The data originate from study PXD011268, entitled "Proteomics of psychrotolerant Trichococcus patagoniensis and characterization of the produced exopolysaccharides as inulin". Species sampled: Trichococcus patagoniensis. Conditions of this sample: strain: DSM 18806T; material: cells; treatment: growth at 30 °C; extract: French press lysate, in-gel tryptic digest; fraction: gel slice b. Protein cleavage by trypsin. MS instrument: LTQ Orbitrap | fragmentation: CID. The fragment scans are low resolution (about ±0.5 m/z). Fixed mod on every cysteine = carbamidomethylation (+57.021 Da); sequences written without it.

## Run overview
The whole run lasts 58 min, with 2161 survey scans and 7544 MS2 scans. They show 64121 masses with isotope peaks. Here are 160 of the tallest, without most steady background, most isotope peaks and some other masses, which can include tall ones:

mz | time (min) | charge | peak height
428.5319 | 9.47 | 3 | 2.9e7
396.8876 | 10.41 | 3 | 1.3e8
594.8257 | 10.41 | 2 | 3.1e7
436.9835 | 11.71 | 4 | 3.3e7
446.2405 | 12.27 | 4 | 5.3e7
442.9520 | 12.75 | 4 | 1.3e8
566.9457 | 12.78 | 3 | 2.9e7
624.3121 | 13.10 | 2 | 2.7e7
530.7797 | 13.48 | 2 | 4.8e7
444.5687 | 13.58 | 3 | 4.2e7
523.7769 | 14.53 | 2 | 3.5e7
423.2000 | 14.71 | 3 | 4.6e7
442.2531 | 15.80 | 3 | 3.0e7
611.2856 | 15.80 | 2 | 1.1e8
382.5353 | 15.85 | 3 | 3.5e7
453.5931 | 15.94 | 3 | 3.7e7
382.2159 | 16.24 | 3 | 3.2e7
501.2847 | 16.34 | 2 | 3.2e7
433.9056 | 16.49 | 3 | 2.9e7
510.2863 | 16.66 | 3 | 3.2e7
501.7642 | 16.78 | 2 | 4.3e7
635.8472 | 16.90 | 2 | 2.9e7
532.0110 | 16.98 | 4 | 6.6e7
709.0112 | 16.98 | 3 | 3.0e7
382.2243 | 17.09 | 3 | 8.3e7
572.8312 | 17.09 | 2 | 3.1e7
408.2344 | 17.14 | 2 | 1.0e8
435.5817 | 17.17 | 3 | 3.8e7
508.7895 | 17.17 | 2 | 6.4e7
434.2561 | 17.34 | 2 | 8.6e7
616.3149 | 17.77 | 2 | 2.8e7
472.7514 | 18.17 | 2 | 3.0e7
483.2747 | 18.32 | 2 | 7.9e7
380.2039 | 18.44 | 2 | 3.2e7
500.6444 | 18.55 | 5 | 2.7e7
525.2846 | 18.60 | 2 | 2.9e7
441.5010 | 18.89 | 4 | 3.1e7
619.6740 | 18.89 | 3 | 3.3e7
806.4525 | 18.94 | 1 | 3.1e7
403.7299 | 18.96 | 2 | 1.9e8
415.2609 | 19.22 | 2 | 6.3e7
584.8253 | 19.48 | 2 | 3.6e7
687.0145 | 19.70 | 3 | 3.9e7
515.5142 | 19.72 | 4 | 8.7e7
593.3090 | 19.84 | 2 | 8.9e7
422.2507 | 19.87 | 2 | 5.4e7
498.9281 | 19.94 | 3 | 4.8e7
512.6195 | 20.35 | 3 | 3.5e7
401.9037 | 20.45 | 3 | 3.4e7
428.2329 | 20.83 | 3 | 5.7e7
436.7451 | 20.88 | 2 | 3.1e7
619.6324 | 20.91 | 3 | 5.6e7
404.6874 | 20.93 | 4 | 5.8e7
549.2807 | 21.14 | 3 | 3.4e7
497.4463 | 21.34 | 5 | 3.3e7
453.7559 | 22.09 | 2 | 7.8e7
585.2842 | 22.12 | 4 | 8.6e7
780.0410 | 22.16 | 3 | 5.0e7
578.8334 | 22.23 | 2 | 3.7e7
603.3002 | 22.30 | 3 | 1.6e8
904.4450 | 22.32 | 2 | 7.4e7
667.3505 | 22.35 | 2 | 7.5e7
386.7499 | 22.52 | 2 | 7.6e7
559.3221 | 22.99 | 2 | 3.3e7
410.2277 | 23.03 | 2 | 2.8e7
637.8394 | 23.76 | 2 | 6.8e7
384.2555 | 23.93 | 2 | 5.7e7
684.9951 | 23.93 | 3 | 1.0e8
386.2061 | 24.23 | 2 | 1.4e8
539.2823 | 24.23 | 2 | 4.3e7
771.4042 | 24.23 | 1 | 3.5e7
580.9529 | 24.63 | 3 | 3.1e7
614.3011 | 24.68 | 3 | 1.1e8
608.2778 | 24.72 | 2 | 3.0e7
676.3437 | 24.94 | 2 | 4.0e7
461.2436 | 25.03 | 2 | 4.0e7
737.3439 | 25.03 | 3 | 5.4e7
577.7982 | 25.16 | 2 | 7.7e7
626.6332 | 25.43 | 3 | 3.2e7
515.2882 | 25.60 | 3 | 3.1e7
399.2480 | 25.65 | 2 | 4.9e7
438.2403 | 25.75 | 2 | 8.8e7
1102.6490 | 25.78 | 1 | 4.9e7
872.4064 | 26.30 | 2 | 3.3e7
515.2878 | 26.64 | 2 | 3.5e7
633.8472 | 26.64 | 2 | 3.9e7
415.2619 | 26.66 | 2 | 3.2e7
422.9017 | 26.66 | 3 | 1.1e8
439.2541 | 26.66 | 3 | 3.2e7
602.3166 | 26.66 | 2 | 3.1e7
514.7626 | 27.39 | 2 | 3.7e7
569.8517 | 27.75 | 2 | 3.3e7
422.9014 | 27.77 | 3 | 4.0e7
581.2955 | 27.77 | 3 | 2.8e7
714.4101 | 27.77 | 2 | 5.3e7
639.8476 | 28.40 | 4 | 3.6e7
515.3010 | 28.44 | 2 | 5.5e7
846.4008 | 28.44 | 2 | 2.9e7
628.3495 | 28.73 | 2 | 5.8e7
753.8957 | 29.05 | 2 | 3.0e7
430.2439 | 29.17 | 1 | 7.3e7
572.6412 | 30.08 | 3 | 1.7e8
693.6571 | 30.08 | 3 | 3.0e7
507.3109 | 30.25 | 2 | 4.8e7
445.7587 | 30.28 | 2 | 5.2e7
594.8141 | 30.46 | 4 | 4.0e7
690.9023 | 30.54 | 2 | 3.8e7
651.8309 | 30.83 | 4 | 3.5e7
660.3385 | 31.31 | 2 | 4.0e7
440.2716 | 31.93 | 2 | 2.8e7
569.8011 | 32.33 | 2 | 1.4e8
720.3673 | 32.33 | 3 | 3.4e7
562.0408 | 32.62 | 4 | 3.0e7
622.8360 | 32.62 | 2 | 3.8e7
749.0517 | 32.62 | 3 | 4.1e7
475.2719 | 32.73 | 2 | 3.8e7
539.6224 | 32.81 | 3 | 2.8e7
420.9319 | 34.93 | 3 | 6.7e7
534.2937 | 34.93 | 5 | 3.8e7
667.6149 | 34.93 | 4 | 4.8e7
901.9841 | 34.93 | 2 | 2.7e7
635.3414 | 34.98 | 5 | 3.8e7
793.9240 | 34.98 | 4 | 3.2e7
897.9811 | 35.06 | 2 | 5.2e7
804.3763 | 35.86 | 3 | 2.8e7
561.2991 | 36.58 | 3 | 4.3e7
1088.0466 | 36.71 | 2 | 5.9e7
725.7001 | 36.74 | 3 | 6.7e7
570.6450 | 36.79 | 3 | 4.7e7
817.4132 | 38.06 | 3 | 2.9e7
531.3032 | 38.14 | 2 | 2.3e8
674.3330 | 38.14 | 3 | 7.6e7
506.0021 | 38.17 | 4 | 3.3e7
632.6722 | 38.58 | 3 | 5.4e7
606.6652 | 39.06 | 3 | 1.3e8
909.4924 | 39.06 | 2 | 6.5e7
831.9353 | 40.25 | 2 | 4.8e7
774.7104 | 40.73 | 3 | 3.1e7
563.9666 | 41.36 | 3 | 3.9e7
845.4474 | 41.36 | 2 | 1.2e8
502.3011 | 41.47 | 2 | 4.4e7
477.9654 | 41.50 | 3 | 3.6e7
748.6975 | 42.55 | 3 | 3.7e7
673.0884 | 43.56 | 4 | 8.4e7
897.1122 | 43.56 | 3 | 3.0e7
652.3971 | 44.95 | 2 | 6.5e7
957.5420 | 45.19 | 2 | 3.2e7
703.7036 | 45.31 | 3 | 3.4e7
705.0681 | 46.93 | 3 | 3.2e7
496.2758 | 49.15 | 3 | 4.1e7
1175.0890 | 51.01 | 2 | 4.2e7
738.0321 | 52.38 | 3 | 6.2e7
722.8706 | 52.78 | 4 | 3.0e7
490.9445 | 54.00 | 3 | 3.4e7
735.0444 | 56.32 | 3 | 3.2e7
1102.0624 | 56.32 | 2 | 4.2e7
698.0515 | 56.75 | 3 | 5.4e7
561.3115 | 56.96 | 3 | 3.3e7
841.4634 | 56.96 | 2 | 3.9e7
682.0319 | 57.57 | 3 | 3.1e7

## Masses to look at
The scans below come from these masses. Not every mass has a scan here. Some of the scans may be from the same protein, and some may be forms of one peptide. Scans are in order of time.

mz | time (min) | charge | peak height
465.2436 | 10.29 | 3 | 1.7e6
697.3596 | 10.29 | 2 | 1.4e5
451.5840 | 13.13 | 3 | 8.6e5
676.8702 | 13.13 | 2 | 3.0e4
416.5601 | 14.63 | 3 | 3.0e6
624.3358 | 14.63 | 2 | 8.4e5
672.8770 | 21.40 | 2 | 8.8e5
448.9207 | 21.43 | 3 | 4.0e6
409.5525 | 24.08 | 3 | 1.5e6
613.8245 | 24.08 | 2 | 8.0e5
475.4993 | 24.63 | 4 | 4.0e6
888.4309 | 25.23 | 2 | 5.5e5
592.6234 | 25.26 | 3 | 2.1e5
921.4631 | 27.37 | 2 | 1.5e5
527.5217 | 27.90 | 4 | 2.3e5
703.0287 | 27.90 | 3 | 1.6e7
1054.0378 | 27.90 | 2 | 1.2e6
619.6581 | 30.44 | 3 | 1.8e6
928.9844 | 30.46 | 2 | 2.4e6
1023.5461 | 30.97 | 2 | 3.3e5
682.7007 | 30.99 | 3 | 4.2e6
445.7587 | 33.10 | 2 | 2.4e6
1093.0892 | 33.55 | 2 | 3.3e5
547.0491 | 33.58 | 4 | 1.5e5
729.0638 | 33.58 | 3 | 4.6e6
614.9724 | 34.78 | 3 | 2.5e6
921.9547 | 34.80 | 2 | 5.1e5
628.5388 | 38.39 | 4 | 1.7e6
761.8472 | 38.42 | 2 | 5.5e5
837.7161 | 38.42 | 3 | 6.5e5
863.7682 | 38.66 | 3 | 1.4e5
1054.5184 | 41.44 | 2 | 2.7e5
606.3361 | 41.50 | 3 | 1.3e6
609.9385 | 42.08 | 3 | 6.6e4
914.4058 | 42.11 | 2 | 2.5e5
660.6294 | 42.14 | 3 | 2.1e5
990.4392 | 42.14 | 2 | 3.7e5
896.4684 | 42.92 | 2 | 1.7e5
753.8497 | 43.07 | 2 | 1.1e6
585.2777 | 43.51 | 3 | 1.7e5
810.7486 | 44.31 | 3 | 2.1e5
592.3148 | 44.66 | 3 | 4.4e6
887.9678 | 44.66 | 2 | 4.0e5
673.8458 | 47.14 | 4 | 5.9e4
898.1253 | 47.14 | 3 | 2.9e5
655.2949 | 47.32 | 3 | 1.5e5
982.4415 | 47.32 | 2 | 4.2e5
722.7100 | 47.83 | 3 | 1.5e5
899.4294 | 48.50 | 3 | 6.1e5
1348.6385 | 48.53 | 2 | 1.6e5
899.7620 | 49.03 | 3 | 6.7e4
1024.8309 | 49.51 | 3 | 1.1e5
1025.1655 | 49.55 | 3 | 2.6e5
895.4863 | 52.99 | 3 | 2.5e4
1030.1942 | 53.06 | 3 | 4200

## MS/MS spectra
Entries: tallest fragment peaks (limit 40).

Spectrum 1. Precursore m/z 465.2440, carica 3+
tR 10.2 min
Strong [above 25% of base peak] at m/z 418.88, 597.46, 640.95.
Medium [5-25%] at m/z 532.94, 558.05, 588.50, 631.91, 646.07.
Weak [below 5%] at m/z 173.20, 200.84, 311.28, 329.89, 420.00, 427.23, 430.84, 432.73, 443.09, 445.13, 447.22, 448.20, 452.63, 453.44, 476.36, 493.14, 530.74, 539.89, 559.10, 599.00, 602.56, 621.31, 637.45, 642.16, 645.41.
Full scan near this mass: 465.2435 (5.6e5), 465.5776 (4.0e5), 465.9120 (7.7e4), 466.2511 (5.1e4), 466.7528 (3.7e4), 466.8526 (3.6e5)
Interpretation: ISELDSKQSSATK (confidence 99%)
What each peak is: [(200.84, "b2"), (418.88, "y8^2"), (476.36, "y9^2"), (493.14, "y5"), (532.94, "y10^2"), (558.05, "b5"), (559.10, "b5 isotope"), (597.46, "y11^2"), (621.31, "y6"), (631.91, "y12-H2O^2"), (640.95, "y12^2"), (645.41, "b6")]

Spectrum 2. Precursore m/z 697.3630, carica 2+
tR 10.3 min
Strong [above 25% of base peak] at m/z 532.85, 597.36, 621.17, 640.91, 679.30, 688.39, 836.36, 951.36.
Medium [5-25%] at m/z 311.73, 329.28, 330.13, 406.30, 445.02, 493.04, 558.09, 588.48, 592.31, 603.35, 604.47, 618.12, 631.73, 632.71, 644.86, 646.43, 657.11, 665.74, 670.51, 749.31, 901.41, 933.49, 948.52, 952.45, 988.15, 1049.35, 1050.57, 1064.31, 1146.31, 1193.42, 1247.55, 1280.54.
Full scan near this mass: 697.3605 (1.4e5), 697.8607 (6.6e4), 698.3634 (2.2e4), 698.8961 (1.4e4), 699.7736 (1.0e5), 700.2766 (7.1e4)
Same neutral mass as scan 1, at another charge and at about the same time. The peaks in common include that scan's b5, y5, y6, y10^2, y11^2 and y12^2.
Interpretation: ISELDSKQSSATK (confidence 99%)
What each peak is: [(330.13, "b3"), (406.30, "y4"), (493.04, "y5"), (532.85, "y10^2"), (558.09, "b5"), (597.36, "y11^2"), (621.17, "y6"), (631.73, "y12-H2O^2"), (640.91, "y12^2"), (688.39, "precursor-H2O^2"), (749.31, "y7"), (836.36, "y8"), (901.41, "b8"), (933.49, "y9-H2O"), (951.36, "y9"), (952.45, "y9 isotope"), (988.15, "b9"), (1064.31, "y10"), (1146.31, "b11"), (1193.42, "y11"), (1247.55, "b12"), (1280.54, "y12")]

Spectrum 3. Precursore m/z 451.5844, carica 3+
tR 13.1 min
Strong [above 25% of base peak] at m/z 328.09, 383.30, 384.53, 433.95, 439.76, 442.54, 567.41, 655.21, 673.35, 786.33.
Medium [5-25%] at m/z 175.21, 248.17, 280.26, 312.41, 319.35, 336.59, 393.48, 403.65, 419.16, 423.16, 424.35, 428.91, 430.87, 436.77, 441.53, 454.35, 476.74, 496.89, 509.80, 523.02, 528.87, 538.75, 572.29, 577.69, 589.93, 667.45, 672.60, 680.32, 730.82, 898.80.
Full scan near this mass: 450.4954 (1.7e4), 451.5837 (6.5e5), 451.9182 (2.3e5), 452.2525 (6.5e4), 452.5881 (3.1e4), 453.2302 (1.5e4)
Interpretation: RADQTTIIAAHR (confidence 99%)
What each peak is: [(175.21, "y1"), (383.30, "y3"), (441.53, "b8-H2O^2 or y8^2"), (454.35, "y4"), (496.89, "y9-H2O^2"), (567.41, "y5"), (572.29, "b5"), (589.93, "b11^2 or y11-H2O^2"), (673.35, "b6"), (786.33, "b7")]

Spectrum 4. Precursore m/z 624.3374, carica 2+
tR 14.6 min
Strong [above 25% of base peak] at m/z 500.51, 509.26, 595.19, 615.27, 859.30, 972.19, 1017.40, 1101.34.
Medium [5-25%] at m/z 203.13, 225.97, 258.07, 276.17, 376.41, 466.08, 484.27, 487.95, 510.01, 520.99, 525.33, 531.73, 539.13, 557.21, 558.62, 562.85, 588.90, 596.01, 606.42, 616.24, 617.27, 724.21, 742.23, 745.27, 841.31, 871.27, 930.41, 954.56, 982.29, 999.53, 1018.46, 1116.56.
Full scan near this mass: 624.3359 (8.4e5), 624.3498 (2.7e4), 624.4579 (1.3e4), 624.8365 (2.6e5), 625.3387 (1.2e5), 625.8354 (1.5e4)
Interpretation: MVSANKELVEK (confidence 99%)
What each peak is: [(203.13, "a2"), (258.07, "y2-H2O"), (276.17, "y2"), (487.95, "y4"), (509.26, "y9^2"), (558.62, "y10^2"), (615.27, "precursor-H2O^2"), (617.27, "y5"), (742.23, "b7-H2O"), (745.27, "y6"), (841.31, "y7-H2O"), (859.30, "y7"), (930.41, "y8"), (972.19, "b9"), (1017.40, "y9"), (1018.46, "y9 isotope"), (1101.34, "b10"), (1116.56, "y10")]

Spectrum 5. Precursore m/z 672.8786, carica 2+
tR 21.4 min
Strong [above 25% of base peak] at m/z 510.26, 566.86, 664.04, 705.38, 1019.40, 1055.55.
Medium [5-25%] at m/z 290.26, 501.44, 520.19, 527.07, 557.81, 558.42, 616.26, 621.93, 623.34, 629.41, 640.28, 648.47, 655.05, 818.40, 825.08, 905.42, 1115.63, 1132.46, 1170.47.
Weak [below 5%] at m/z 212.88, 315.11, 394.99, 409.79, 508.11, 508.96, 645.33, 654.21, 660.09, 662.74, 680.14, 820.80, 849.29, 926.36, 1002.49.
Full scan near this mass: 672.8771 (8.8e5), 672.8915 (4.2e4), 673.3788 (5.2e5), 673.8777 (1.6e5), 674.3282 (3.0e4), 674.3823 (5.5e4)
Interpretation: LVINSLGKTEDR (confidence 99%)
What each peak is: [(290.26, "y2"), (409.79, "y7^2"), (510.26, "b5-NH3 or y9^2"), (520.19, "y4"), (527.07, "b5"), (557.81, "y10-H2O^2"), (566.86, "y10^2"), (616.26, "y11^2"), (623.34, "b6-NH3"), (640.28, "b6"), (648.47, "y5"), (664.04, "precursor-H2O^2"), (705.38, "y6"), (818.40, "y7"), (905.42, "y8"), (926.36, "b9"), (1002.49, "y9-NH3"), (1019.40, "y9"), (1055.55, "b10"), (1115.63, "y10-NH3"), (1132.46, "y10"), (1170.47, "b11")]

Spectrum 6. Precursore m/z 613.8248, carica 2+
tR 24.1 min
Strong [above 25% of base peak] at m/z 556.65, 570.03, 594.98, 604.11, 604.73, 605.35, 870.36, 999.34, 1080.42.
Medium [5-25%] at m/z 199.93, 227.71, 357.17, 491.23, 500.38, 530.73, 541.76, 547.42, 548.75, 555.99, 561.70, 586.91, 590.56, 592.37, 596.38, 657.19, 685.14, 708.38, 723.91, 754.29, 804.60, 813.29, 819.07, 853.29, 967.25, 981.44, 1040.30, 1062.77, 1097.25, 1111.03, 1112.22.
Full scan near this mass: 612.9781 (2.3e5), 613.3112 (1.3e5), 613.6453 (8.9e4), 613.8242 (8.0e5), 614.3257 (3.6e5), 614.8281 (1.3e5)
Interpretation: NIEGKDFYIK (confidence 99%)
What each peak is: [(199.93, "a2"), (357.17, "b3"), (500.38, "y8^2"), (556.65, "y9^2"), (570.03, "y4"), (604.73, "precursor-H2O^2"), (657.19, "b6"), (685.14, "y5"), (813.29, "y6"), (853.29, "y7-NH3"), (870.36, "y7"), (967.25, "b8"), (981.44, "y8-H2O"), (999.34, "y8"), (1080.42, "b9")]

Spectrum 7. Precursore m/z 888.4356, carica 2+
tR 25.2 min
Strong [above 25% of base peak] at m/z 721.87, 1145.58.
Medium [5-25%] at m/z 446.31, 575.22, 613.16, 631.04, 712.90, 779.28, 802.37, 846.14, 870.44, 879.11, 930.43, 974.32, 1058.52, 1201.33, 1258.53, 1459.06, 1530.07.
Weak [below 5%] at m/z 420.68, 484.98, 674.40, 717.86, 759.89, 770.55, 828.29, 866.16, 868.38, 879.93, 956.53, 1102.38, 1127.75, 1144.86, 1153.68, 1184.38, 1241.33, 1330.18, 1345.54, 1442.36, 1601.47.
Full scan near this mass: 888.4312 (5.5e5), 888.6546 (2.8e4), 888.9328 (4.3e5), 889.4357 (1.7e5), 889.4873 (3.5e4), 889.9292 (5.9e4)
Interpretation: FADPSLSQQQVEEAAR (confidence 99%)
What each peak is: [(446.31, "y4"), (575.22, "y5"), (613.16, "b6-H2O"), (631.04, "b6"), (674.40, "y6"), (712.90, "y13-H2O^2"), (721.87, "y13^2"), (779.28, "y14^2"), (802.37, "y7"), (828.29, "b8-H2O"), (846.14, "b8"), (930.43, "y8"), (956.53, "b9-H2O"), (974.32, "b9"), (1058.52, "y9"), (1102.38, "b10"), (1145.58, "y10"), (1184.38, "b11-NH3"), (1201.33, "b11"), (1258.53, "y11"), (1345.54, "y12"), (1601.47, "b15")]

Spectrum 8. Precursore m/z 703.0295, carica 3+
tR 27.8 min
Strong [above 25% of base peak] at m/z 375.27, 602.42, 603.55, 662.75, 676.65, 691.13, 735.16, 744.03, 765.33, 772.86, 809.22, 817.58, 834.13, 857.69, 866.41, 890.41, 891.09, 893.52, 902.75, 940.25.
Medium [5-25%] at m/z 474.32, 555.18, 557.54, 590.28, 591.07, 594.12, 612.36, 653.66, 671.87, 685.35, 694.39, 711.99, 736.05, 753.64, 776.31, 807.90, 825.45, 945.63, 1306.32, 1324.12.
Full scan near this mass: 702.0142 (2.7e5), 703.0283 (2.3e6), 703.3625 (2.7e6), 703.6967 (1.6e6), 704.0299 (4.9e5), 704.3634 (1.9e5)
Interpretation: EVVLDEATAANKTYGAVAER (confidence 99%)
What each peak is: [(375.27, "y3"), (474.32, "y4"), (555.18, "y10^2"), (557.54, "b11^2"), (590.28, "y11^2"), (594.12, "y17^3"), (602.42, "y6"), (603.55, "y6 isotope"), (612.36, "b12-H2O^2"), (671.87, "b13^2"), (676.65, "y13^2"), (685.35, "b6"), (711.99, "y14^2"), (753.64, "b14^2"), (765.33, "y7"), (776.31, "y15^2"), (817.58, "b16^2"), (834.13, "y16^2"), (857.69, "b8"), (866.41, "y8"), (890.41, "y17^2"), (893.52, "b18-H2O^2"), (902.75, "b18^2"), (940.25, "y18^2")]

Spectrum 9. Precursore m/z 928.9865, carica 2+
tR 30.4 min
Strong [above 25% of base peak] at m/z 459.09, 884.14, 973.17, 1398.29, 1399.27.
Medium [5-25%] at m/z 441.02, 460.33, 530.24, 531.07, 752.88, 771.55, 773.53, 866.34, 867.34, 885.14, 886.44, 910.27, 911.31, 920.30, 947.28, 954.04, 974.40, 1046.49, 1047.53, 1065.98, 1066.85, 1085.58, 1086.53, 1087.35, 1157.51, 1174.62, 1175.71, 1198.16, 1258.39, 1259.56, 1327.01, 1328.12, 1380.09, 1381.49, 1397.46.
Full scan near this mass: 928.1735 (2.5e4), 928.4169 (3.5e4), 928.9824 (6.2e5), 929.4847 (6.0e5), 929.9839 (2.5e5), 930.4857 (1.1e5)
Interpretation: ELQEVTAISLNEAPTNK (confidence 99%)
What each peak is: [(441.02, "y4-H2O"), (459.09, "y4"), (530.24, "y5"), (531.07, "y5 isotope"), (773.53, "y7"), (866.34, "b8-H2O"), (867.34, "b8-NH3"), (884.14, "b8"), (885.14, "b8 isotope"), (886.44, "y8"), (973.17, "y9"), (1086.53, "y10"), (1087.35, "y10 isotope"), (1157.51, "y11"), (1258.39, "y12"), (1381.49, "b13-NH3")]

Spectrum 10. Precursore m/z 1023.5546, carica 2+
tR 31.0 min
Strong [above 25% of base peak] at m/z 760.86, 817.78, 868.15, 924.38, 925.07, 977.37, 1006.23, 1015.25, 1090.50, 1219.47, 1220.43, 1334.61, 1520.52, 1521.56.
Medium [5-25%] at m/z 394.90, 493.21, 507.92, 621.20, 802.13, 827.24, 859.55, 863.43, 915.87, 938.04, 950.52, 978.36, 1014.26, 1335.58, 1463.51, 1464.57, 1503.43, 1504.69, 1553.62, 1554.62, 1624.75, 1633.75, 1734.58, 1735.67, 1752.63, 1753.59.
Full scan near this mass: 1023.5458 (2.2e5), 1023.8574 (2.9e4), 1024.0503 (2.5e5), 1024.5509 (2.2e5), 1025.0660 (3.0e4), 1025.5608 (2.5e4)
Interpretation: VVLTIGEDELNNKQAQFK (confidence 99%)
What each peak is: [(493.21, "y4"), (621.20, "y5"), (760.86, "y13^2"), (817.78, "y14^2"), (827.24, "b8"), (863.43, "y7"), (868.15, "y15^2"), (924.38, "y16^2"), (950.52, "b17^2"), (977.37, "y8"), (978.36, "y8 isotope"), (1014.26, "precursor-H2O^2"), (1015.25, "precursor-NH3^2"), (1090.50, "y9"), (1219.47, "y10"), (1220.43, "y10 isotope"), (1334.61, "y11"), (1335.58, "y11 isotope"), (1463.51, "y12"), (1464.57, "y12 isotope"), (1520.52, "y13"), (1521.56, "y13 isotope"), (1553.62, "b14"), (1554.62, "b14 isotope"), (1624.75, "b15"), (1633.75, "y14")]

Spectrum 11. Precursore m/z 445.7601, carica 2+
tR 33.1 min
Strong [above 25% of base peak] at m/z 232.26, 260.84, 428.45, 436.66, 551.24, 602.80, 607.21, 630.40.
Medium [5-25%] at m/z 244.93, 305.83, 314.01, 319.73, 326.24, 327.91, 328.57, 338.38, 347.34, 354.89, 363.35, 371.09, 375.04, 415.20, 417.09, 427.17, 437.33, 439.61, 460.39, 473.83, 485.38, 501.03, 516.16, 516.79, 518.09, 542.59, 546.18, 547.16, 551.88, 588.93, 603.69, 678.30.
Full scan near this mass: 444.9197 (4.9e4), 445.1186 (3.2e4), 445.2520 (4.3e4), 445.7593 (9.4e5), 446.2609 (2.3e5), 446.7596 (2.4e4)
Interpretation: LFNVLER (confidence 75%) or anything else (confidence 25%)
What each peak is: [(260.84, "b2"), (375.04, "b3"), (417.09, "y3"), (436.66, "precursor-H2O^2"), (516.16, "y4"), (630.40, "y5")]

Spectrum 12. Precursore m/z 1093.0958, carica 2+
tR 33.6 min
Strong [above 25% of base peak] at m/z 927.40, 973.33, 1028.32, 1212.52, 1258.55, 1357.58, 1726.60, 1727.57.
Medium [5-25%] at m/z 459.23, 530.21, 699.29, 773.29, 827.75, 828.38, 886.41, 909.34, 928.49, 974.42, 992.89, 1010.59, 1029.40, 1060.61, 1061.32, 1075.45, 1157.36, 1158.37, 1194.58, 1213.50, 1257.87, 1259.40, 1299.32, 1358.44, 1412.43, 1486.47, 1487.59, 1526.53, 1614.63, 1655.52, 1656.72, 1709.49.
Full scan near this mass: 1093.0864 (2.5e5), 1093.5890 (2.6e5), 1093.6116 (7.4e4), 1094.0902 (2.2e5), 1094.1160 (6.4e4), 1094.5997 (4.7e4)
Compared with scan 9, this peptide measures about 328.22 Da heavier. Shared peaks include scan 9's y4, y5, y7, y8, y9, y11 and y12. Moved by the same mass: scan 9's b8 to 1212.52 (b11 here).
Interpretation: LSKELQEVTAISLNEAPTNK (confidence 99%)
What each peak is: [(459.23, "y4"), (530.21, "y5"), (699.29, "b6"), (773.29, "y7"), (828.38, "b7"), (886.41, "y8"), (909.34, "b8-H2O"), (927.40, "b8"), (928.49, "b8 isotope"), (973.33, "y9"), (974.42, "y9 isotope"), (992.89, "y18^2"), (1010.59, "b9-H2O"), (1028.32, "b9"), (1029.40, "b9 isotope"), (1157.36, "y11"), (1158.37, "y11 isotope"), (1194.58, "b11-H2O"), (1212.52, "b11"), (1213.50, "b11 isotope"), (1258.55, "y12"), (1259.40, "y12 isotope"), (1299.32, "b12"), (1357.58, "y13"), (1358.44, "y13 isotope"), (1412.43, "b13"), (1486.47, "y14"), (1487.59, "y14 isotope"), (1526.53, "b14"), (1614.63, "y15"), (1655.52, "b15"), (1656.72, "b15 isotope"), (1726.60, "b16")]

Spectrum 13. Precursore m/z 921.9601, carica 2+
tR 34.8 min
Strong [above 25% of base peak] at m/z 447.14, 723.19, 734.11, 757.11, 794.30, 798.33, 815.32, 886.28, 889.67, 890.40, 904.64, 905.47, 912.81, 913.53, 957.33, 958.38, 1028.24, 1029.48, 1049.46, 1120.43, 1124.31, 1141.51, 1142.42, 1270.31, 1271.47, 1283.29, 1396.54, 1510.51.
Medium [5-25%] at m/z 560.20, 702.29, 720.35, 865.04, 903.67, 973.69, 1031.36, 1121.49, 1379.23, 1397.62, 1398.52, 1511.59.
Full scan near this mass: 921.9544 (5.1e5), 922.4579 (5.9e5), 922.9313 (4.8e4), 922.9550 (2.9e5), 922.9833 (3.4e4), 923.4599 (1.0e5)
Interpretation: NSENKELAYAYINWK (confidence 99%)
What each peak is: [(447.14, "y3"), (560.20, "y4"), (702.29, "b6"), (723.19, "y5"), (757.11, "y12^2"), (794.30, "y6"), (798.33, "b7-NH3"), (815.32, "b7"), (865.04, "y14^2"), (886.28, "b8"), (912.81, "precursor-H2O^2"), (957.33, "y7"), (958.38, "y7 isotope"), (1028.24, "y8"), (1031.36, "b9-H2O"), (1049.46, "b9"), (1120.43, "b10"), (1121.49, "b10 isotope"), (1141.51, "y9"), (1142.42, "y9 isotope"), (1396.54, "b12"), (1397.62, "b12 isotope"), (1398.52, "y11"), (1510.51, "b13"), (1511.59, "b13 isotope")]

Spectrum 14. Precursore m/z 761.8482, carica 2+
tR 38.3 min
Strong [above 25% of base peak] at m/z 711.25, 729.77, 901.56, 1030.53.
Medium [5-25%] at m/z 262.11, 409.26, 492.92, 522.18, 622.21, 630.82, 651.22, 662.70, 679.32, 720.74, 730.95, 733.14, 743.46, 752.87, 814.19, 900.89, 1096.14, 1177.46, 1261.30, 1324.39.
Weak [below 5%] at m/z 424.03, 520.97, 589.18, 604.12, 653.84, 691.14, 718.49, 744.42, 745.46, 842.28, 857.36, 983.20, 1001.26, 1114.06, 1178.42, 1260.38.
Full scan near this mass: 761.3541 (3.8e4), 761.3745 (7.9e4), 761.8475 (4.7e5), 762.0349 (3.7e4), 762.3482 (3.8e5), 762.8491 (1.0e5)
Interpretation: TPM[+15.9949]FESYELFSR (confidence 99%)
What each peak is: [(262.11, "y2"), (409.26, "y3"), (492.92, "b4"), (522.18, "y4"), (589.18, "y9^2"), (604.12, "b5-H2O"), (622.21, "b5"), (651.22, "y5"), (653.84, "y10-H2O^2"), (662.70, "y10^2"), (691.14, "b6-H2O"), (711.25, "y11^2"), (752.87, "precursor-H2O^2"), (814.19, "y6"), (901.56, "y7"), (983.20, "b8-H2O"), (1001.26, "b8"), (1030.53, "y8"), (1177.46, "y9"), (1178.42, "y9 isotope"), (1261.30, "b10"), (1324.39, "y10")]

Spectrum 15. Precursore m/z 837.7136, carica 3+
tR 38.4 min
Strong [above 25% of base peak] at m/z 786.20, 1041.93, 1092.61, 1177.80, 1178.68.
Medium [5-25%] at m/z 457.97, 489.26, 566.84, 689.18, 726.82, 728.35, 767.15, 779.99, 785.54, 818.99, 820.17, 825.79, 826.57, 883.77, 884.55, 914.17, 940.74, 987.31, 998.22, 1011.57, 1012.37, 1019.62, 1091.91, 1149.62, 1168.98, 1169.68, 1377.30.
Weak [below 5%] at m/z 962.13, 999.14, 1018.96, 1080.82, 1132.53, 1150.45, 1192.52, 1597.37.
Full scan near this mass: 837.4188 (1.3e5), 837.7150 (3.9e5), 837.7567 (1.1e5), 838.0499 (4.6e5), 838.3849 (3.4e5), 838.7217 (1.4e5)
Interpretation: GVGDTSDIVSKEMYDFYDKGER (confidence 99%)
What each peak is: [(457.97, "y7^2"), (489.26, "y4"), (726.82, "y11^2"), (728.35, "y18^3 or b8-NH3"), (779.99, "b21^3 or y20-H2O^3"), (818.99, "y21^3"), (825.79, "y13-H2O^2 or y13-NH3^2"), (883.77, "y14^2"), (940.74, "y15^2"), (998.22, "y16^2"), (1011.57, "y8-H2O or b18^2"), (1041.93, "y17^2"), (1091.91, "y18^2"), (1149.62, "y19^2"), (1168.98, "b21^2 or y20-H2O^2"), (1177.80, "y20^2"), (1192.52, "y9")]

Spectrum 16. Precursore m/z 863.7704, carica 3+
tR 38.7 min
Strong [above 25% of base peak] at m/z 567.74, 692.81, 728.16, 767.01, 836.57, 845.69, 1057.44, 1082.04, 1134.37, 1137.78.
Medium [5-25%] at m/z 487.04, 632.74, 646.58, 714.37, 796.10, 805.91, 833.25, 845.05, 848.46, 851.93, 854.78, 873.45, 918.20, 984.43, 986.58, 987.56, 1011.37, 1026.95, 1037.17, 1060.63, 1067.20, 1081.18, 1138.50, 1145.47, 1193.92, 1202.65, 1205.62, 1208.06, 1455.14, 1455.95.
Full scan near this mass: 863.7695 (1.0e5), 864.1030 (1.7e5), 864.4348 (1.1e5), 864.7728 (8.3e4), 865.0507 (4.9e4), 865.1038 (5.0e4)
Interpretation: AAGHTITELYPTEAPITSDADFIR (confidence 90%)
What each peak is: [(567.74, "y10^2"), (692.81, "b13^2"), (728.16, "b14^2"), (767.01, "y14^2"), (833.25, "b16^2"), (848.46, "y15^2"), (1057.44, "b10"), (1134.37, "y10"), (1205.62, "y11"), (1208.06, "b23^2")]

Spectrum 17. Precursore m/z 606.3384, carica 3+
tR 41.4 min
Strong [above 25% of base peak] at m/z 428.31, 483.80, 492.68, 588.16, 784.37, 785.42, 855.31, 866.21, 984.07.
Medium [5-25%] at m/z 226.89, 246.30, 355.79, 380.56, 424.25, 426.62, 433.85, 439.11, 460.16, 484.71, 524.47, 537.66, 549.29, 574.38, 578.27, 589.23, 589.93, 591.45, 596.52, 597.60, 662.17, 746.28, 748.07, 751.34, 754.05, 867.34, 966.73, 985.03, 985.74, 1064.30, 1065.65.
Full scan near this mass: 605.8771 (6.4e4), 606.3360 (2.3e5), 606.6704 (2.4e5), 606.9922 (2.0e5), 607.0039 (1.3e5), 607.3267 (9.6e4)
Interpretation: no peptide assigned

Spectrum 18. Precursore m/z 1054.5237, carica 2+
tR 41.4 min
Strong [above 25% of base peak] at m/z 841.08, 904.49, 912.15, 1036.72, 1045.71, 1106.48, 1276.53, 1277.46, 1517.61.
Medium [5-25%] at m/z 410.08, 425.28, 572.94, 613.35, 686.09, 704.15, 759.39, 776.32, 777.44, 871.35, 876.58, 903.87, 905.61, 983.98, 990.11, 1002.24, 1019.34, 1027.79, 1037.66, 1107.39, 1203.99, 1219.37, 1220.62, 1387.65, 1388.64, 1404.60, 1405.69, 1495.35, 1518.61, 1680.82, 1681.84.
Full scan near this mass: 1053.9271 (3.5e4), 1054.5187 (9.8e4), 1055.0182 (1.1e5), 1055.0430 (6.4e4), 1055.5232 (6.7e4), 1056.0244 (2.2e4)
Interpretation: EGVAAYLQGLSDKYSTYSR (confidence 99%)
What each peak is: [(410.08, "b5-H2O"), (425.28, "y3"), (613.35, "y5"), (686.09, "b7-H2O"), (704.15, "b7"), (759.39, "y13^2 or y6-NH3"), (776.32, "y6"), (777.44, "y6 isotope"), (841.08, "y14^2"), (871.35, "b9-H2O"), (876.58, "y15^2"), (904.49, "y7"), (905.61, "y7 isotope"), (912.15, "y16^2"), (990.11, "y18^2"), (1002.24, "b10 or y8-NH3"), (1019.34, "y8"), (1045.71, "precursor-H2O^2"), (1106.48, "y9"), (1107.39, "y9 isotope"), (1219.37, "y10"), (1276.53, "y11"), (1277.46, "y11 isotope"), (1387.65, "y12-NH3"), (1388.64, "y12-NH3 isotope"), (1404.60, "y12"), (1405.69, "y12 isotope"), (1517.61, "y13"), (1518.61, "y13 isotope"), (1680.82, "y14"), (1681.84, "y14 isotope")]

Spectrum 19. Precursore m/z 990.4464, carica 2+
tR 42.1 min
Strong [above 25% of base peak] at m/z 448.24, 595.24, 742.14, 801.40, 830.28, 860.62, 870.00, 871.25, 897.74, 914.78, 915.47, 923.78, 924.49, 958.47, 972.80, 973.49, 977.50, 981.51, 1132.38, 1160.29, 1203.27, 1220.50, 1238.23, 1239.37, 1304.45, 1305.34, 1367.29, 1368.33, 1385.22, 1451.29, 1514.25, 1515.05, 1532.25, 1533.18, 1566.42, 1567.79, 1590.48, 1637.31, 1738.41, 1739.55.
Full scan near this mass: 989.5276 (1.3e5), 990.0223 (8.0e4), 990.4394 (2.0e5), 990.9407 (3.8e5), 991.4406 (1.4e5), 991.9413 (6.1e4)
Interpretation: IQTADM[+15.9949]TAFNEFFGKED (confidence 99%)
What each peak is: [(448.24, "y4"), (595.24, "y5"), (742.14, "y6"), (870.00, "y15^2"), (871.25, "y7"), (923.78, "b16^2"), (981.51, "precursor-H2O^2"), (1132.38, "y9"), (1203.27, "y10"), (1238.23, "b11"), (1239.37, "b11 isotope"), (1304.45, "y11"), (1305.34, "y11 isotope"), (1385.22, "b12"), (1451.29, "y12"), (1514.25, "b13-H2O"), (1532.25, "b13"), (1533.18, "b13 isotope"), (1566.42, "y13"), (1637.31, "y14"), (1738.41, "y15")]

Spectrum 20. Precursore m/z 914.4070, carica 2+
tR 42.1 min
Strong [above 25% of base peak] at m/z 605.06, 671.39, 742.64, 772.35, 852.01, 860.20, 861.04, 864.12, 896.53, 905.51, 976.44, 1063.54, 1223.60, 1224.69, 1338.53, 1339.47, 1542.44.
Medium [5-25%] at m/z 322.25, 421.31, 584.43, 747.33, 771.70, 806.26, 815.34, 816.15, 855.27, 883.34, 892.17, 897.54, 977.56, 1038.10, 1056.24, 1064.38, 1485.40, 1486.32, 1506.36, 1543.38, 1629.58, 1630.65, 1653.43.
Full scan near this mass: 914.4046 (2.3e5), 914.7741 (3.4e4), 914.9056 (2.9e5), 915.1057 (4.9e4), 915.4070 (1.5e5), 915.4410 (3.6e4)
Interpretation: TPSGFDCSGFTSYVFR (confidence 99%)
What each peak is: [(322.25, "y2"), (421.31, "y3"), (584.43, "y4"), (605.06, "b6"), (671.39, "y5"), (747.33, "b7-H2O"), (771.70, "y13^2"), (772.35, "y6"), (806.26, "y14-H2O^2"), (815.34, "y14^2"), (864.12, "y15^2"), (905.51, "precursor-H2O^2"), (976.44, "y8"), (977.56, "y8 isotope"), (1056.24, "b10"), (1063.54, "y9"), (1064.38, "y9 isotope"), (1223.60, "y10"), (1224.69, "y10 isotope"), (1338.53, "y11"), (1339.47, "y11 isotope"), (1485.40, "y12"), (1486.32, "y12 isotope"), (1506.36, "b14"), (1542.44, "y13"), (1543.38, "y13 isotope"), (1629.58, "y14"), (1630.65, "y14 isotope"), (1653.43, "b15")]

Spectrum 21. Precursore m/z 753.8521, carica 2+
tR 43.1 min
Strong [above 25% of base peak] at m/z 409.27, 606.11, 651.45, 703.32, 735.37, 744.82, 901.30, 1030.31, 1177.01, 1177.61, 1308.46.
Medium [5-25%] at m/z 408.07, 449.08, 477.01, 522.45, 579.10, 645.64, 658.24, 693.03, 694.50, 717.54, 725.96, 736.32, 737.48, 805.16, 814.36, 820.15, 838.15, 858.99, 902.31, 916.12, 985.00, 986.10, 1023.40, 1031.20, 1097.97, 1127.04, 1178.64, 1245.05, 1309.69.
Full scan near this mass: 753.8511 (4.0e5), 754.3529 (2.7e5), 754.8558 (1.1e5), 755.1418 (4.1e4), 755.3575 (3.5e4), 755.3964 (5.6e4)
Against scan 14, the neutral mass is about 15.99 Da lighter. The peaks in common include scan 14's y3, y5, y6, y7, y8 and y9. Shifted by that mass, divided by the ion's charge: that scan's b4 to 477.01, b5 to 606.11, y10 to 1308.46, y11^2 to 703.32.
Interpretation: TPMFESYELFSR (confidence 99%)
What each peak is: [(409.27, "y3"), (449.08, "a4"), (477.01, "b4"), (606.11, "b5"), (651.45, "y5"), (693.03, "b6"), (703.32, "y11^2"), (744.82, "precursor-H2O^2"), (814.36, "y6"), (838.15, "b7-H2O"), (901.30, "y7"), (902.31, "y7 isotope"), (1030.31, "y8"), (1031.20, "y8 isotope"), (1177.61, "y9"), (1178.64, "y9 isotope"), (1308.46, "y10")]

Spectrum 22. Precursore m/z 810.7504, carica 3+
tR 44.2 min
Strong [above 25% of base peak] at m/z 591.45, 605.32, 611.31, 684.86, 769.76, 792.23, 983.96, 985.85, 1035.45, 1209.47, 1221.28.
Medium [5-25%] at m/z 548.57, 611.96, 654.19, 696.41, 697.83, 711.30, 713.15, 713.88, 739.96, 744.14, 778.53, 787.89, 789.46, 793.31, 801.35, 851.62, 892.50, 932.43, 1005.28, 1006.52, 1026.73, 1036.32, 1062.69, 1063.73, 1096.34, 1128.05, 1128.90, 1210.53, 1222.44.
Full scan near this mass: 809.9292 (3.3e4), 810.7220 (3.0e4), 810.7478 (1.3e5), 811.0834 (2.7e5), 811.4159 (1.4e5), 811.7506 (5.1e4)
Interpretation: LTAIHQDILGFPDGYDTLVGER (confidence 99%)
What each peak is: [(605.32, "b11^2"), (611.31, "y11^2"), (654.19, "b12^2"), (684.86, "y12^2"), (711.30, "b13^2"), (713.15, "y13^2"), (739.96, "b14^2"), (769.76, "y14^2"), (789.46, "y7"), (892.50, "b8"), (985.85, "b18^2"), (1005.28, "b9"), (1035.45, "b19^2"), (1209.47, "b11"), (1210.53, "b11 isotope"), (1221.28, "y11"), (1222.44, "y11 isotope")]

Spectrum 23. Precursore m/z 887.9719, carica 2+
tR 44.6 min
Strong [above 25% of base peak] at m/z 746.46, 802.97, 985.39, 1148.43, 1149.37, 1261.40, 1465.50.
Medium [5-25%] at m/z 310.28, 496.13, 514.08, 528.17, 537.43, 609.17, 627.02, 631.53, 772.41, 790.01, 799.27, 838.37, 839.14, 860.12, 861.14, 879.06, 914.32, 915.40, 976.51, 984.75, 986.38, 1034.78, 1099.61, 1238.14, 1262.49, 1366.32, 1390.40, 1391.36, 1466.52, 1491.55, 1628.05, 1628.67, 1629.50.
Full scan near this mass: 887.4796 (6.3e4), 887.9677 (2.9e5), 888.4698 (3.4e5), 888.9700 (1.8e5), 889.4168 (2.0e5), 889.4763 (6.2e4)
Interpretation: VALTEIYADFDKVYK (confidence 99%)
What each peak is: [(310.28, "y2"), (496.13, "b5-H2O"), (514.08, "b5"), (537.43, "y4"), (609.17, "b6-H2O"), (627.02, "b6"), (631.53, "y10^2"), (746.46, "y12^2"), (772.41, "b7-H2O"), (799.27, "y6"), (802.97, "y13^2"), (838.37, "y14^2"), (861.14, "b8"), (879.06, "precursor-H2O^2"), (914.32, "y7"), (915.40, "y7 isotope"), (976.51, "b9"), (985.39, "y8"), (986.38, "y8 isotope"), (1148.43, "y9"), (1149.37, "y9 isotope"), (1261.40, "y10"), (1262.49, "y10 isotope"), (1366.32, "b12"), (1390.40, "y11"), (1391.36, "y11 isotope"), (1465.50, "b13"), (1466.52, "b13 isotope"), (1491.55, "y12"), (1628.67, "b14"), (1629.50, "b14 isotope")]

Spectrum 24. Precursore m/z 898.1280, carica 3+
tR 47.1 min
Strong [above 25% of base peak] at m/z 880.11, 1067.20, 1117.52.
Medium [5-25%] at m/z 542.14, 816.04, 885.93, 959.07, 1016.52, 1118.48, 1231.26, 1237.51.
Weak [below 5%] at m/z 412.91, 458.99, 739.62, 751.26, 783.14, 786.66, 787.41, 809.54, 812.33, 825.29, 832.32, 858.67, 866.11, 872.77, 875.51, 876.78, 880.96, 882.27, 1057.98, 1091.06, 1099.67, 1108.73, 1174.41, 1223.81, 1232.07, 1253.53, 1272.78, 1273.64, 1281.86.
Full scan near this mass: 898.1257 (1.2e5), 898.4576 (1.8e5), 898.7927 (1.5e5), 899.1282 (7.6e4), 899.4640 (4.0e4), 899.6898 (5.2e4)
Interpretation: ETDITTDDGTAAFEALTELKPNIVK (confidence 99%)
What each peak is: [(959.07, "y18^2"), (1016.52, "y19^2"), (1067.20, "y20^2"), (1117.52, "y21^2"), (1174.41, "y22^2"), (1231.26, "y23^2")]

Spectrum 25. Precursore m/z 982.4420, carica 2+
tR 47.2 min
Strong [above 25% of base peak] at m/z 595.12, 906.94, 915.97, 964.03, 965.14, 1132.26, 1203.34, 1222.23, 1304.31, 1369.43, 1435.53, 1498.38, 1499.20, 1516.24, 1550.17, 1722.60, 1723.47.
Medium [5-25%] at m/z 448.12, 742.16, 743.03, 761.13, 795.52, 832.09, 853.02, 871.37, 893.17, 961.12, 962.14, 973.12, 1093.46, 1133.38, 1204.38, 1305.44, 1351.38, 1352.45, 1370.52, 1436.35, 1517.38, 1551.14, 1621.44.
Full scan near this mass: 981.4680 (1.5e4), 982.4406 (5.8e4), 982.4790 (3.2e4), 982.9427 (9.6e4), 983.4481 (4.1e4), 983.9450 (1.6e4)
Against scan 19, this peptide measures about 16.01 Da lighter. Recurring here: that scan's y4, y5, y6, y7, y9, y10 and y11. Shifted by that mass, divided by the ion's charge: that scan's b11 to 1222.23, b12 to 1369.43, b16^2 to 915.97, y12 to 1435.53, y14 to 1621.44.
Interpretation: IQTADMTAFNEFFGKED (confidence 99%)
What each peak is: [(448.12, "y4"), (595.12, "y5"), (742.16, "y6"), (743.03, "y6 isotope"), (761.13, "b7"), (832.09, "b8"), (871.37, "y7"), (915.97, "b16^2"), (961.12, "b9-H2O"), (962.14, "b9-NH3"), (973.12, "precursor-H2O^2"), (1093.46, "b10"), (1132.26, "y9"), (1133.38, "y9 isotope"), (1203.34, "y10"), (1222.23, "b11"), (1304.31, "y11"), (1305.44, "y11 isotope"), (1351.38, "b12-H2O"), (1369.43, "b12"), (1370.52, "b12 isotope"), (1435.53, "y12"), (1436.35, "y12 isotope"), (1498.38, "b13-H2O"), (1499.20, "b13-H2O isotope"), (1621.44, "y14"), (1722.60, "y15"), (1723.47, "y15 isotope")]

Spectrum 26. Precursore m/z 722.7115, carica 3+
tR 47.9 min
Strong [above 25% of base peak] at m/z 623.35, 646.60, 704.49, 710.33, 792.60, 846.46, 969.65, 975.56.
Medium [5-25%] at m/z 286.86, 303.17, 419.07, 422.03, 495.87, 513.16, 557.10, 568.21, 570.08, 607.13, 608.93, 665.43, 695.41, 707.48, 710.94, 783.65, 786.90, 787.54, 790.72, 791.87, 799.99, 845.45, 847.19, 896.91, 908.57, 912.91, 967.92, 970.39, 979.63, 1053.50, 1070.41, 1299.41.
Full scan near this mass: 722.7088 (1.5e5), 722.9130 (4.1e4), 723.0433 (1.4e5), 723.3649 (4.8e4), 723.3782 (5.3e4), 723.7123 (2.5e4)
Interpretation: no reliable match

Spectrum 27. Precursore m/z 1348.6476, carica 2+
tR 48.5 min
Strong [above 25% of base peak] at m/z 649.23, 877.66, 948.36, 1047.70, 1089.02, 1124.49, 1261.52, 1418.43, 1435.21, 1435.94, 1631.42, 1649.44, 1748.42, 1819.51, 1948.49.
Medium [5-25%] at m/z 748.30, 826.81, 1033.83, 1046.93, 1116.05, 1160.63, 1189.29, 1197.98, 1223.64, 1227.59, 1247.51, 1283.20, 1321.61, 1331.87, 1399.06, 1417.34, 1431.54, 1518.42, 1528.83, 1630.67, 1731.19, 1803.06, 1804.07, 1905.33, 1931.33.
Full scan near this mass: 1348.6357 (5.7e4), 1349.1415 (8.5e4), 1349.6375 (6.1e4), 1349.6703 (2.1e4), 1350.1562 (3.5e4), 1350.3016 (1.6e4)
Interpretation: SDVFAPFEEENGITIVAEVGNSSER (confidence 99%)
What each peak is: [(649.23, "y6"), (748.30, "y7"), (877.66, "y8"), (948.36, "y9"), (1047.70, "y10"), (1089.02, "y20^2"), (1124.49, "y21^2"), (1160.63, "y11"), (1197.98, "y22^2"), (1247.51, "b11-H2O or y23^2"), (1261.52, "y12"), (1418.43, "b13-NH3"), (1431.54, "y14"), (1518.42, "b14-H2O"), (1649.44, "b15"), (1804.07, "y17"), (1819.51, "b17")]

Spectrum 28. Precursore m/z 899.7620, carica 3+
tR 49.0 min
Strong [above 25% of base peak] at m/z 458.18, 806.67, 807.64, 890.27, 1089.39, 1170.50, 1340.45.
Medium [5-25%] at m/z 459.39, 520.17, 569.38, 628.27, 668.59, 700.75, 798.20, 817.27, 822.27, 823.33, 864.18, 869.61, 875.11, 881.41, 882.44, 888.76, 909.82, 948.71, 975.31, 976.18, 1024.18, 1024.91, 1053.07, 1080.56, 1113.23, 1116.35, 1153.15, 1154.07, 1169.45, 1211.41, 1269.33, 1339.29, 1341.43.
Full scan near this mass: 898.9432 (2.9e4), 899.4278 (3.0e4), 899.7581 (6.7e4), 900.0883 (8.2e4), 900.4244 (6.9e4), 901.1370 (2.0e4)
Interpretation: SDVFAPFEEEN[+0.9840]GITIVAEVGNSSER (confidence 35%) or anything else (confidence 65%)
What each peak is: [(520.17, "b5"), (948.71, "y9"), (975.31, "b18^2"), (1024.91, "b19^2"), (1080.56, "y20-H2O^2"), (1089.39, "y20^2")]

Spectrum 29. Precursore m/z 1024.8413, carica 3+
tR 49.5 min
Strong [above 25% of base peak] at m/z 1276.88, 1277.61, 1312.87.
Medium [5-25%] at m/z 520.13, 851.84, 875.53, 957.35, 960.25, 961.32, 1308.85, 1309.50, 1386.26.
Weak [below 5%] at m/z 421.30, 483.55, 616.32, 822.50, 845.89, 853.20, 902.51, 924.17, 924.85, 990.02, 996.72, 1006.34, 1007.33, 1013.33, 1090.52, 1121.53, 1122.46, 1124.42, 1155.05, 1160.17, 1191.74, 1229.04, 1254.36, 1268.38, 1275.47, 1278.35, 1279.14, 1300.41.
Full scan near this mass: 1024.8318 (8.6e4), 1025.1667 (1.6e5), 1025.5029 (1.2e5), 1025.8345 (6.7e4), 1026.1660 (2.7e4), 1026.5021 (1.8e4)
Against scan 27, this peptide measures about 376.22 Da heavier. Moved by the same mass, divided by the ion's charge: scan 27's y7 to 1124.42 (y10 here), y20^2 to 1276.88 (y23^2 here), y21^2 to 1312.87 (y24^2 here), y22^2 to 1386.26 (y25^2 here).
Interpretation: SDVFAPFEEENGITIVAEVGNSSERFTK (confidence 90%)
What each peak is: [(520.13, "b5"), (851.84, "y23^3"), (1090.52, "y20^2"), (1124.42, "y10"), (1155.05, "y21^2"), (1276.88, "y23^2"), (1312.87, "y24^2"), (1386.26, "y25^2")]

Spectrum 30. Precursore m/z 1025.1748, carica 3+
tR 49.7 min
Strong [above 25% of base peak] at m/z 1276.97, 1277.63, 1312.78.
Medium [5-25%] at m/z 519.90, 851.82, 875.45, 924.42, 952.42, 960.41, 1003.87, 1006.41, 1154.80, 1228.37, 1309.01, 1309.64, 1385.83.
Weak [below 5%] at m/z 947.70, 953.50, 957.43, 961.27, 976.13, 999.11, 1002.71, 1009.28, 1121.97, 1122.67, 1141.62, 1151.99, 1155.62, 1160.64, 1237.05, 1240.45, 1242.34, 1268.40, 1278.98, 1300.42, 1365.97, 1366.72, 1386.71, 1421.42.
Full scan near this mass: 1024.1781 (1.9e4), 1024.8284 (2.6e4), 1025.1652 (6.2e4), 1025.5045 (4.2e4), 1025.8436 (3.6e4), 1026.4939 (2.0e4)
Interpretation: SDVFAPFEEENGITIVAEVGNSSERFTK as its M+1 isotope (confidence 45%) or SDVFAPFEEEN[+0.9840]GITIVAEVGNSSERFTK (confidence 10%) or anything else (confidence 45%)
A deamidated peptide is hard to tell from a heavier isotope of the unmodified one.
What each peak is (top candidate): [(851.82, "y23^3"), (924.42, "y25^3"), (1228.37, "y22^2"), (1276.97, "y23^2"), (1312.78, "y24^2")]

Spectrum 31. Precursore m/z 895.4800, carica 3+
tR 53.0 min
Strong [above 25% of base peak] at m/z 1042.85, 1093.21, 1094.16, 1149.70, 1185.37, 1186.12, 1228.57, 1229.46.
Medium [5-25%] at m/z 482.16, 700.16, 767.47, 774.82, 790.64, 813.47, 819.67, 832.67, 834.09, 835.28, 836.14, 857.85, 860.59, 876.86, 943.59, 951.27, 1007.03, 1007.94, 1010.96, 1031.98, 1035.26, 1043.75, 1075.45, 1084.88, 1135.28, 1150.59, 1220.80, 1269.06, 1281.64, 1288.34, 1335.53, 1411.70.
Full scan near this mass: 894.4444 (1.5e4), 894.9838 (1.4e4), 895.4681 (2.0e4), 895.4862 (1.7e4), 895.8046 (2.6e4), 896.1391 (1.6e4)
Interpretation: NLSAITAEVDAAEQRAETLLANRVK as its M+1 isotope (confidence 70%) or N[+0.9840]LSAITAEVDAAEQRAETLLANRVK (confidence 15%)
What each peak is (top candidate): [(482.16, "b5-NH3"), (700.16, "y12^2"), (790.64, "y22^3"), (813.47, "y7"), (819.67, "y23^3"), (835.28, "y15^2"), (1007.03, "y18^2"), (1042.85, "y19^2"), (1084.88, "b21^2"), (1093.21, "y20^2"), (1149.70, "y21^2"), (1185.37, "y22^2"), (1228.57, "y23^2"), (1269.06, "b24^2")]

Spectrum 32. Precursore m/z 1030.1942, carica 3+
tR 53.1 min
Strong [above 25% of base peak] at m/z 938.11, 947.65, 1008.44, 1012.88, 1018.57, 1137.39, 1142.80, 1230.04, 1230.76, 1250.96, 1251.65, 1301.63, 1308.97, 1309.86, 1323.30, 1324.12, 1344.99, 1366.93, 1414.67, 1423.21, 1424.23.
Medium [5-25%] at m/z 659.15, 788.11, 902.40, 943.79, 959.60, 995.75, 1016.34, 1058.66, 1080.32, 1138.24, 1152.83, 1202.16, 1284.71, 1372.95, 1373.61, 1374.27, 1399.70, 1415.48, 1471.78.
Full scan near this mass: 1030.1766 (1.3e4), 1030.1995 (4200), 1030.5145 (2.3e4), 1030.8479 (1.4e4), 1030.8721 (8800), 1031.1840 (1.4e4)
Interpretation: NKTEDNLNEINAMAMELEQLKGDLQVK (confidence 90%)
What each peak is: [(659.15, "y6"), (902.40, "y16^2"), (959.60, "y17^2"), (1016.34, "y18^2"), (1058.66, "b9"), (1137.39, "y20^2"), (1142.80, "b20-H2O^2"), (1250.96, "y22^2"), (1301.63, "b23^2"), (1308.97, "y23^2"), (1373.61, "y24^2"), (1399.70, "y12"), (1414.67, "y25-H2O^2"), (1471.78, "b26^2")]

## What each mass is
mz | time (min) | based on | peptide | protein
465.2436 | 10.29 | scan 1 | ISELDSKQSSATK | Peptidoglycan hydrolase CwlO-like protein (A0A2T5IPG4)
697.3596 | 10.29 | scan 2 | ISELDSKQSSATK | Peptidoglycan hydrolase CwlO-like protein (A0A2T5IPG4)
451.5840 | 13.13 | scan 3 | RADQTTIIAAHR | ATP-binding cassette subfamily B protein (A0A2T5IKA6)
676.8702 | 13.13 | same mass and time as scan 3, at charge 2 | RADQTTIIAAHR | ATP-binding cassette subfamily B protein (A0A2T5IKA6)
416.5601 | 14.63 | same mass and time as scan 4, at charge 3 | MVSANKELVEK | Peptidoglycan hydrolase CwlO-like protein (A0A2T5IPG4)
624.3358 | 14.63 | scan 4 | MVSANKELVEK | Peptidoglycan hydrolase CwlO-like protein (A0A2T5IPG4)
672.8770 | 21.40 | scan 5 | LVINSLGKTEDR | hisS
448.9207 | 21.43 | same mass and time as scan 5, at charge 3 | LVINSLGKTEDR | hisS
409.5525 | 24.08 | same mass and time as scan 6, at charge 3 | NIEGKDFYIK | DUF4097 and DUF4098 domain-containing protein YvlB (A0A2T5IMF2)
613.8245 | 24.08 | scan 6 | NIEGKDFYIK | DUF4097 and DUF4098 domain-containing protein YvlB (A0A2T5IMF2)
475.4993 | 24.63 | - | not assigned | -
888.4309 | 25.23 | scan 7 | FADPSLSQQQVEEAAR | ATP-binding cassette subfamily B protein (A0A2T5IKA6)
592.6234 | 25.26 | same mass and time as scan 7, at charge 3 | FADPSLSQQQVEEAAR | ATP-binding cassette subfamily B protein (A0A2T5IKA6)
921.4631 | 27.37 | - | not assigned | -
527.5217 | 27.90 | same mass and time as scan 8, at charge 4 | EVVLDEATAANKTYGAVAER | Putative spermidine/putrescine transport system substrate-binding protein (A0A2T5IIH0)
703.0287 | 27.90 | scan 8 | EVVLDEATAANKTYGAVAER | Putative spermidine/putrescine transport system substrate-binding protein (A0A2T5IIH0)
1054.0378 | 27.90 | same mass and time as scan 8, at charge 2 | EVVLDEATAANKTYGAVAER | Putative spermidine/putrescine transport system substrate-binding protein (A0A2T5IIH0)
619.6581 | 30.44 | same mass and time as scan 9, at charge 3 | ELQEVTAISLNEAPTNK | Putative spermidine/putrescine transport system substrate-binding protein (A0A2T5IIH0)
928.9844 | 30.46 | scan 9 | ELQEVTAISLNEAPTNK | Putative spermidine/putrescine transport system substrate-binding protein (A0A2T5IIH0)
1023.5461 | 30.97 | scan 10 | VVLTIGEDELNNKQAQFK | hisS
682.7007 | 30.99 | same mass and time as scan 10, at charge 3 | VVLTIGEDELNNKQAQFK | hisS
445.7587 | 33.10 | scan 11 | LFNVLER (uncertain) | ATP-binding cassette subfamily B protein (A0A2T5IKA6), if the peptide is right
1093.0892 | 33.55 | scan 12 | LSKELQEVTAISLNEAPTNK | Putative spermidine/putrescine transport system substrate-binding protein (A0A2T5IIH0)
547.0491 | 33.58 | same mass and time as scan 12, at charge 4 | LSKELQEVTAISLNEAPTNK | Putative spermidine/putrescine transport system substrate-binding protein (A0A2T5IIH0)
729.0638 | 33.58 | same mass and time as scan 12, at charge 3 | LSKELQEVTAISLNEAPTNK | Putative spermidine/putrescine transport system substrate-binding protein (A0A2T5IIH0)
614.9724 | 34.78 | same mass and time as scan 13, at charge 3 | NSENKELAYAYINWK | Putative spermidine/putrescine transport system substrate-binding protein (A0A2T5IIH0)
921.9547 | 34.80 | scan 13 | NSENKELAYAYINWK | Putative spermidine/putrescine transport system substrate-binding protein (A0A2T5IIH0)
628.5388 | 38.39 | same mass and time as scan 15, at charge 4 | GVGDTSDIVSKEMYDFYDKGER | hisS
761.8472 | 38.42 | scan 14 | TPM[+15.9949]FESYELFSR | hisS
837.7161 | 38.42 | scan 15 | GVGDTSDIVSKEMYDFYDKGER | hisS
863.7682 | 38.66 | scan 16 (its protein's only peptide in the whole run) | AAGHTITELYPTEAPITSDADFIR | Uncharacterized protein (A0A2T5IMD5) (rests on one peptide)
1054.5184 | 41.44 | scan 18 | EGVAAYLQGLSDKYSTYSR | Putative peptidoglycan binding protein (A0A2T5IF40)
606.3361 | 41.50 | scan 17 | not assigned | -
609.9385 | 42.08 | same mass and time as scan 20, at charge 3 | TPSGFDCSGFTSYVFR | Peptidoglycan hydrolase CwlO-like protein (A0A2T5IPG4)
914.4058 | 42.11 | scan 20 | TPSGFDCSGFTSYVFR | Peptidoglycan hydrolase CwlO-like protein (A0A2T5IPG4)
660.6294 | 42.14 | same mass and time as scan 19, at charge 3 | IQTADM[+15.9949]TAFNEFFGKED | hisS
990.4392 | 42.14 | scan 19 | IQTADM[+15.9949]TAFNEFFGKED | hisS
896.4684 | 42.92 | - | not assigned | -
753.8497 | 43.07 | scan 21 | TPMFESYELFSR | hisS
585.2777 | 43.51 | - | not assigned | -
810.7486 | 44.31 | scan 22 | LTAIHQDILGFPDGYDTLVGER | ATP-binding cassette subfamily B protein (A0A2T5IKA6)
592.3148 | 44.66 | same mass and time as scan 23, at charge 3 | VALTEIYADFDKVYK | hisS
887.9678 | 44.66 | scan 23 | VALTEIYADFDKVYK | hisS
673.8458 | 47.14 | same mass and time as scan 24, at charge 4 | ETDITTDDGTAAFEALTELKPNIVK | Putative spermidine/putrescine transport system substrate-binding protein (A0A2T5IIH0)
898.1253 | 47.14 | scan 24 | ETDITTDDGTAAFEALTELKPNIVK | Putative spermidine/putrescine transport system substrate-binding protein (A0A2T5IIH0)
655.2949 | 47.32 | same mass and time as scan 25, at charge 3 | IQTADMTAFNEFFGKED | hisS
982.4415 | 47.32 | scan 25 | IQTADMTAFNEFFGKED | hisS
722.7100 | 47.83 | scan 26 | not assigned | -
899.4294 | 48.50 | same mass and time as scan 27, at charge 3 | SDVFAPFEEENGITIVAEVGNSSER | Putative spermidine/putrescine transport system substrate-binding protein (A0A2T5IIH0)
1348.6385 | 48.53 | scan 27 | SDVFAPFEEENGITIVAEVGNSSER | Putative spermidine/putrescine transport system substrate-binding protein (A0A2T5IIH0)
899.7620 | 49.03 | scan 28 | SDVFAPFEEEN[+0.9840]GITIVAEVGNSSER (only a guess) | Putative spermidine/putrescine transport system substrate-binding protein (A0A2T5IIH0), if the peptide is right
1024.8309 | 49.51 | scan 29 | SDVFAPFEEENGITIVAEVGNSSERFTK | Putative spermidine/putrescine transport system substrate-binding protein (A0A2T5IIH0)
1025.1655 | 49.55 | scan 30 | SDVFAPFEEENGITIVAEVGNSSERFTK as its M+1 isotope (only a guess) | Putative spermidine/putrescine transport system substrate-binding protein (A0A2T5IIH0), if the peptide is right
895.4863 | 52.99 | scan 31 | NLSAITAEVDAAEQRAETLLANRVK as its M+1 isotope (modification uncertain) | Peptidoglycan hydrolase CwlO-like protein (A0A2T5IPG4)
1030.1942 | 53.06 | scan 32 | NKTEDNLNEINAMAMELEQLKGDLQVK | Peptidoglycan hydrolase CwlO-like protein (A0A2T5IPG4)

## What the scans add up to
- Scans 1, 2, 4, 20, 31 and 32: 5 peptides of Peptidoglycan hydrolase CwlO-like protein (C8U37_10364, A0A2T5IPG4). These scans cover residues 41-78, 143-153, 166-192 and 345-360 of its 440 residues.
- Scans 3, 7 and 22: 3 peptides of ATP-binding cassette subfamily B protein (C8U37_10919, A0A2T5IKA6). These scans cover residues 433-470 and 520-531 of its 584 residues. Scan 11 may belong here too.
- Scans 5, 10, 14, 15, 19, 21, 23 and 25: 6 peptides of Histidine--tRNA ligase (hisS, A0A2T5IKC9). These scans cover residues 40-73, 162-173, 382-399 and 409-440 of its 440 residues.
- Scans 8, 9, 12, 13, 24, 27 and 29: 7 peptides of Putative spermidine/putrescine transport system substrate-binding protein (C8U37_11317, A0A2T5IIH0). These scans cover residues 55-82, 195-219 and 277-331 of its 357 residues. Scans 28 and 30 may belong here too.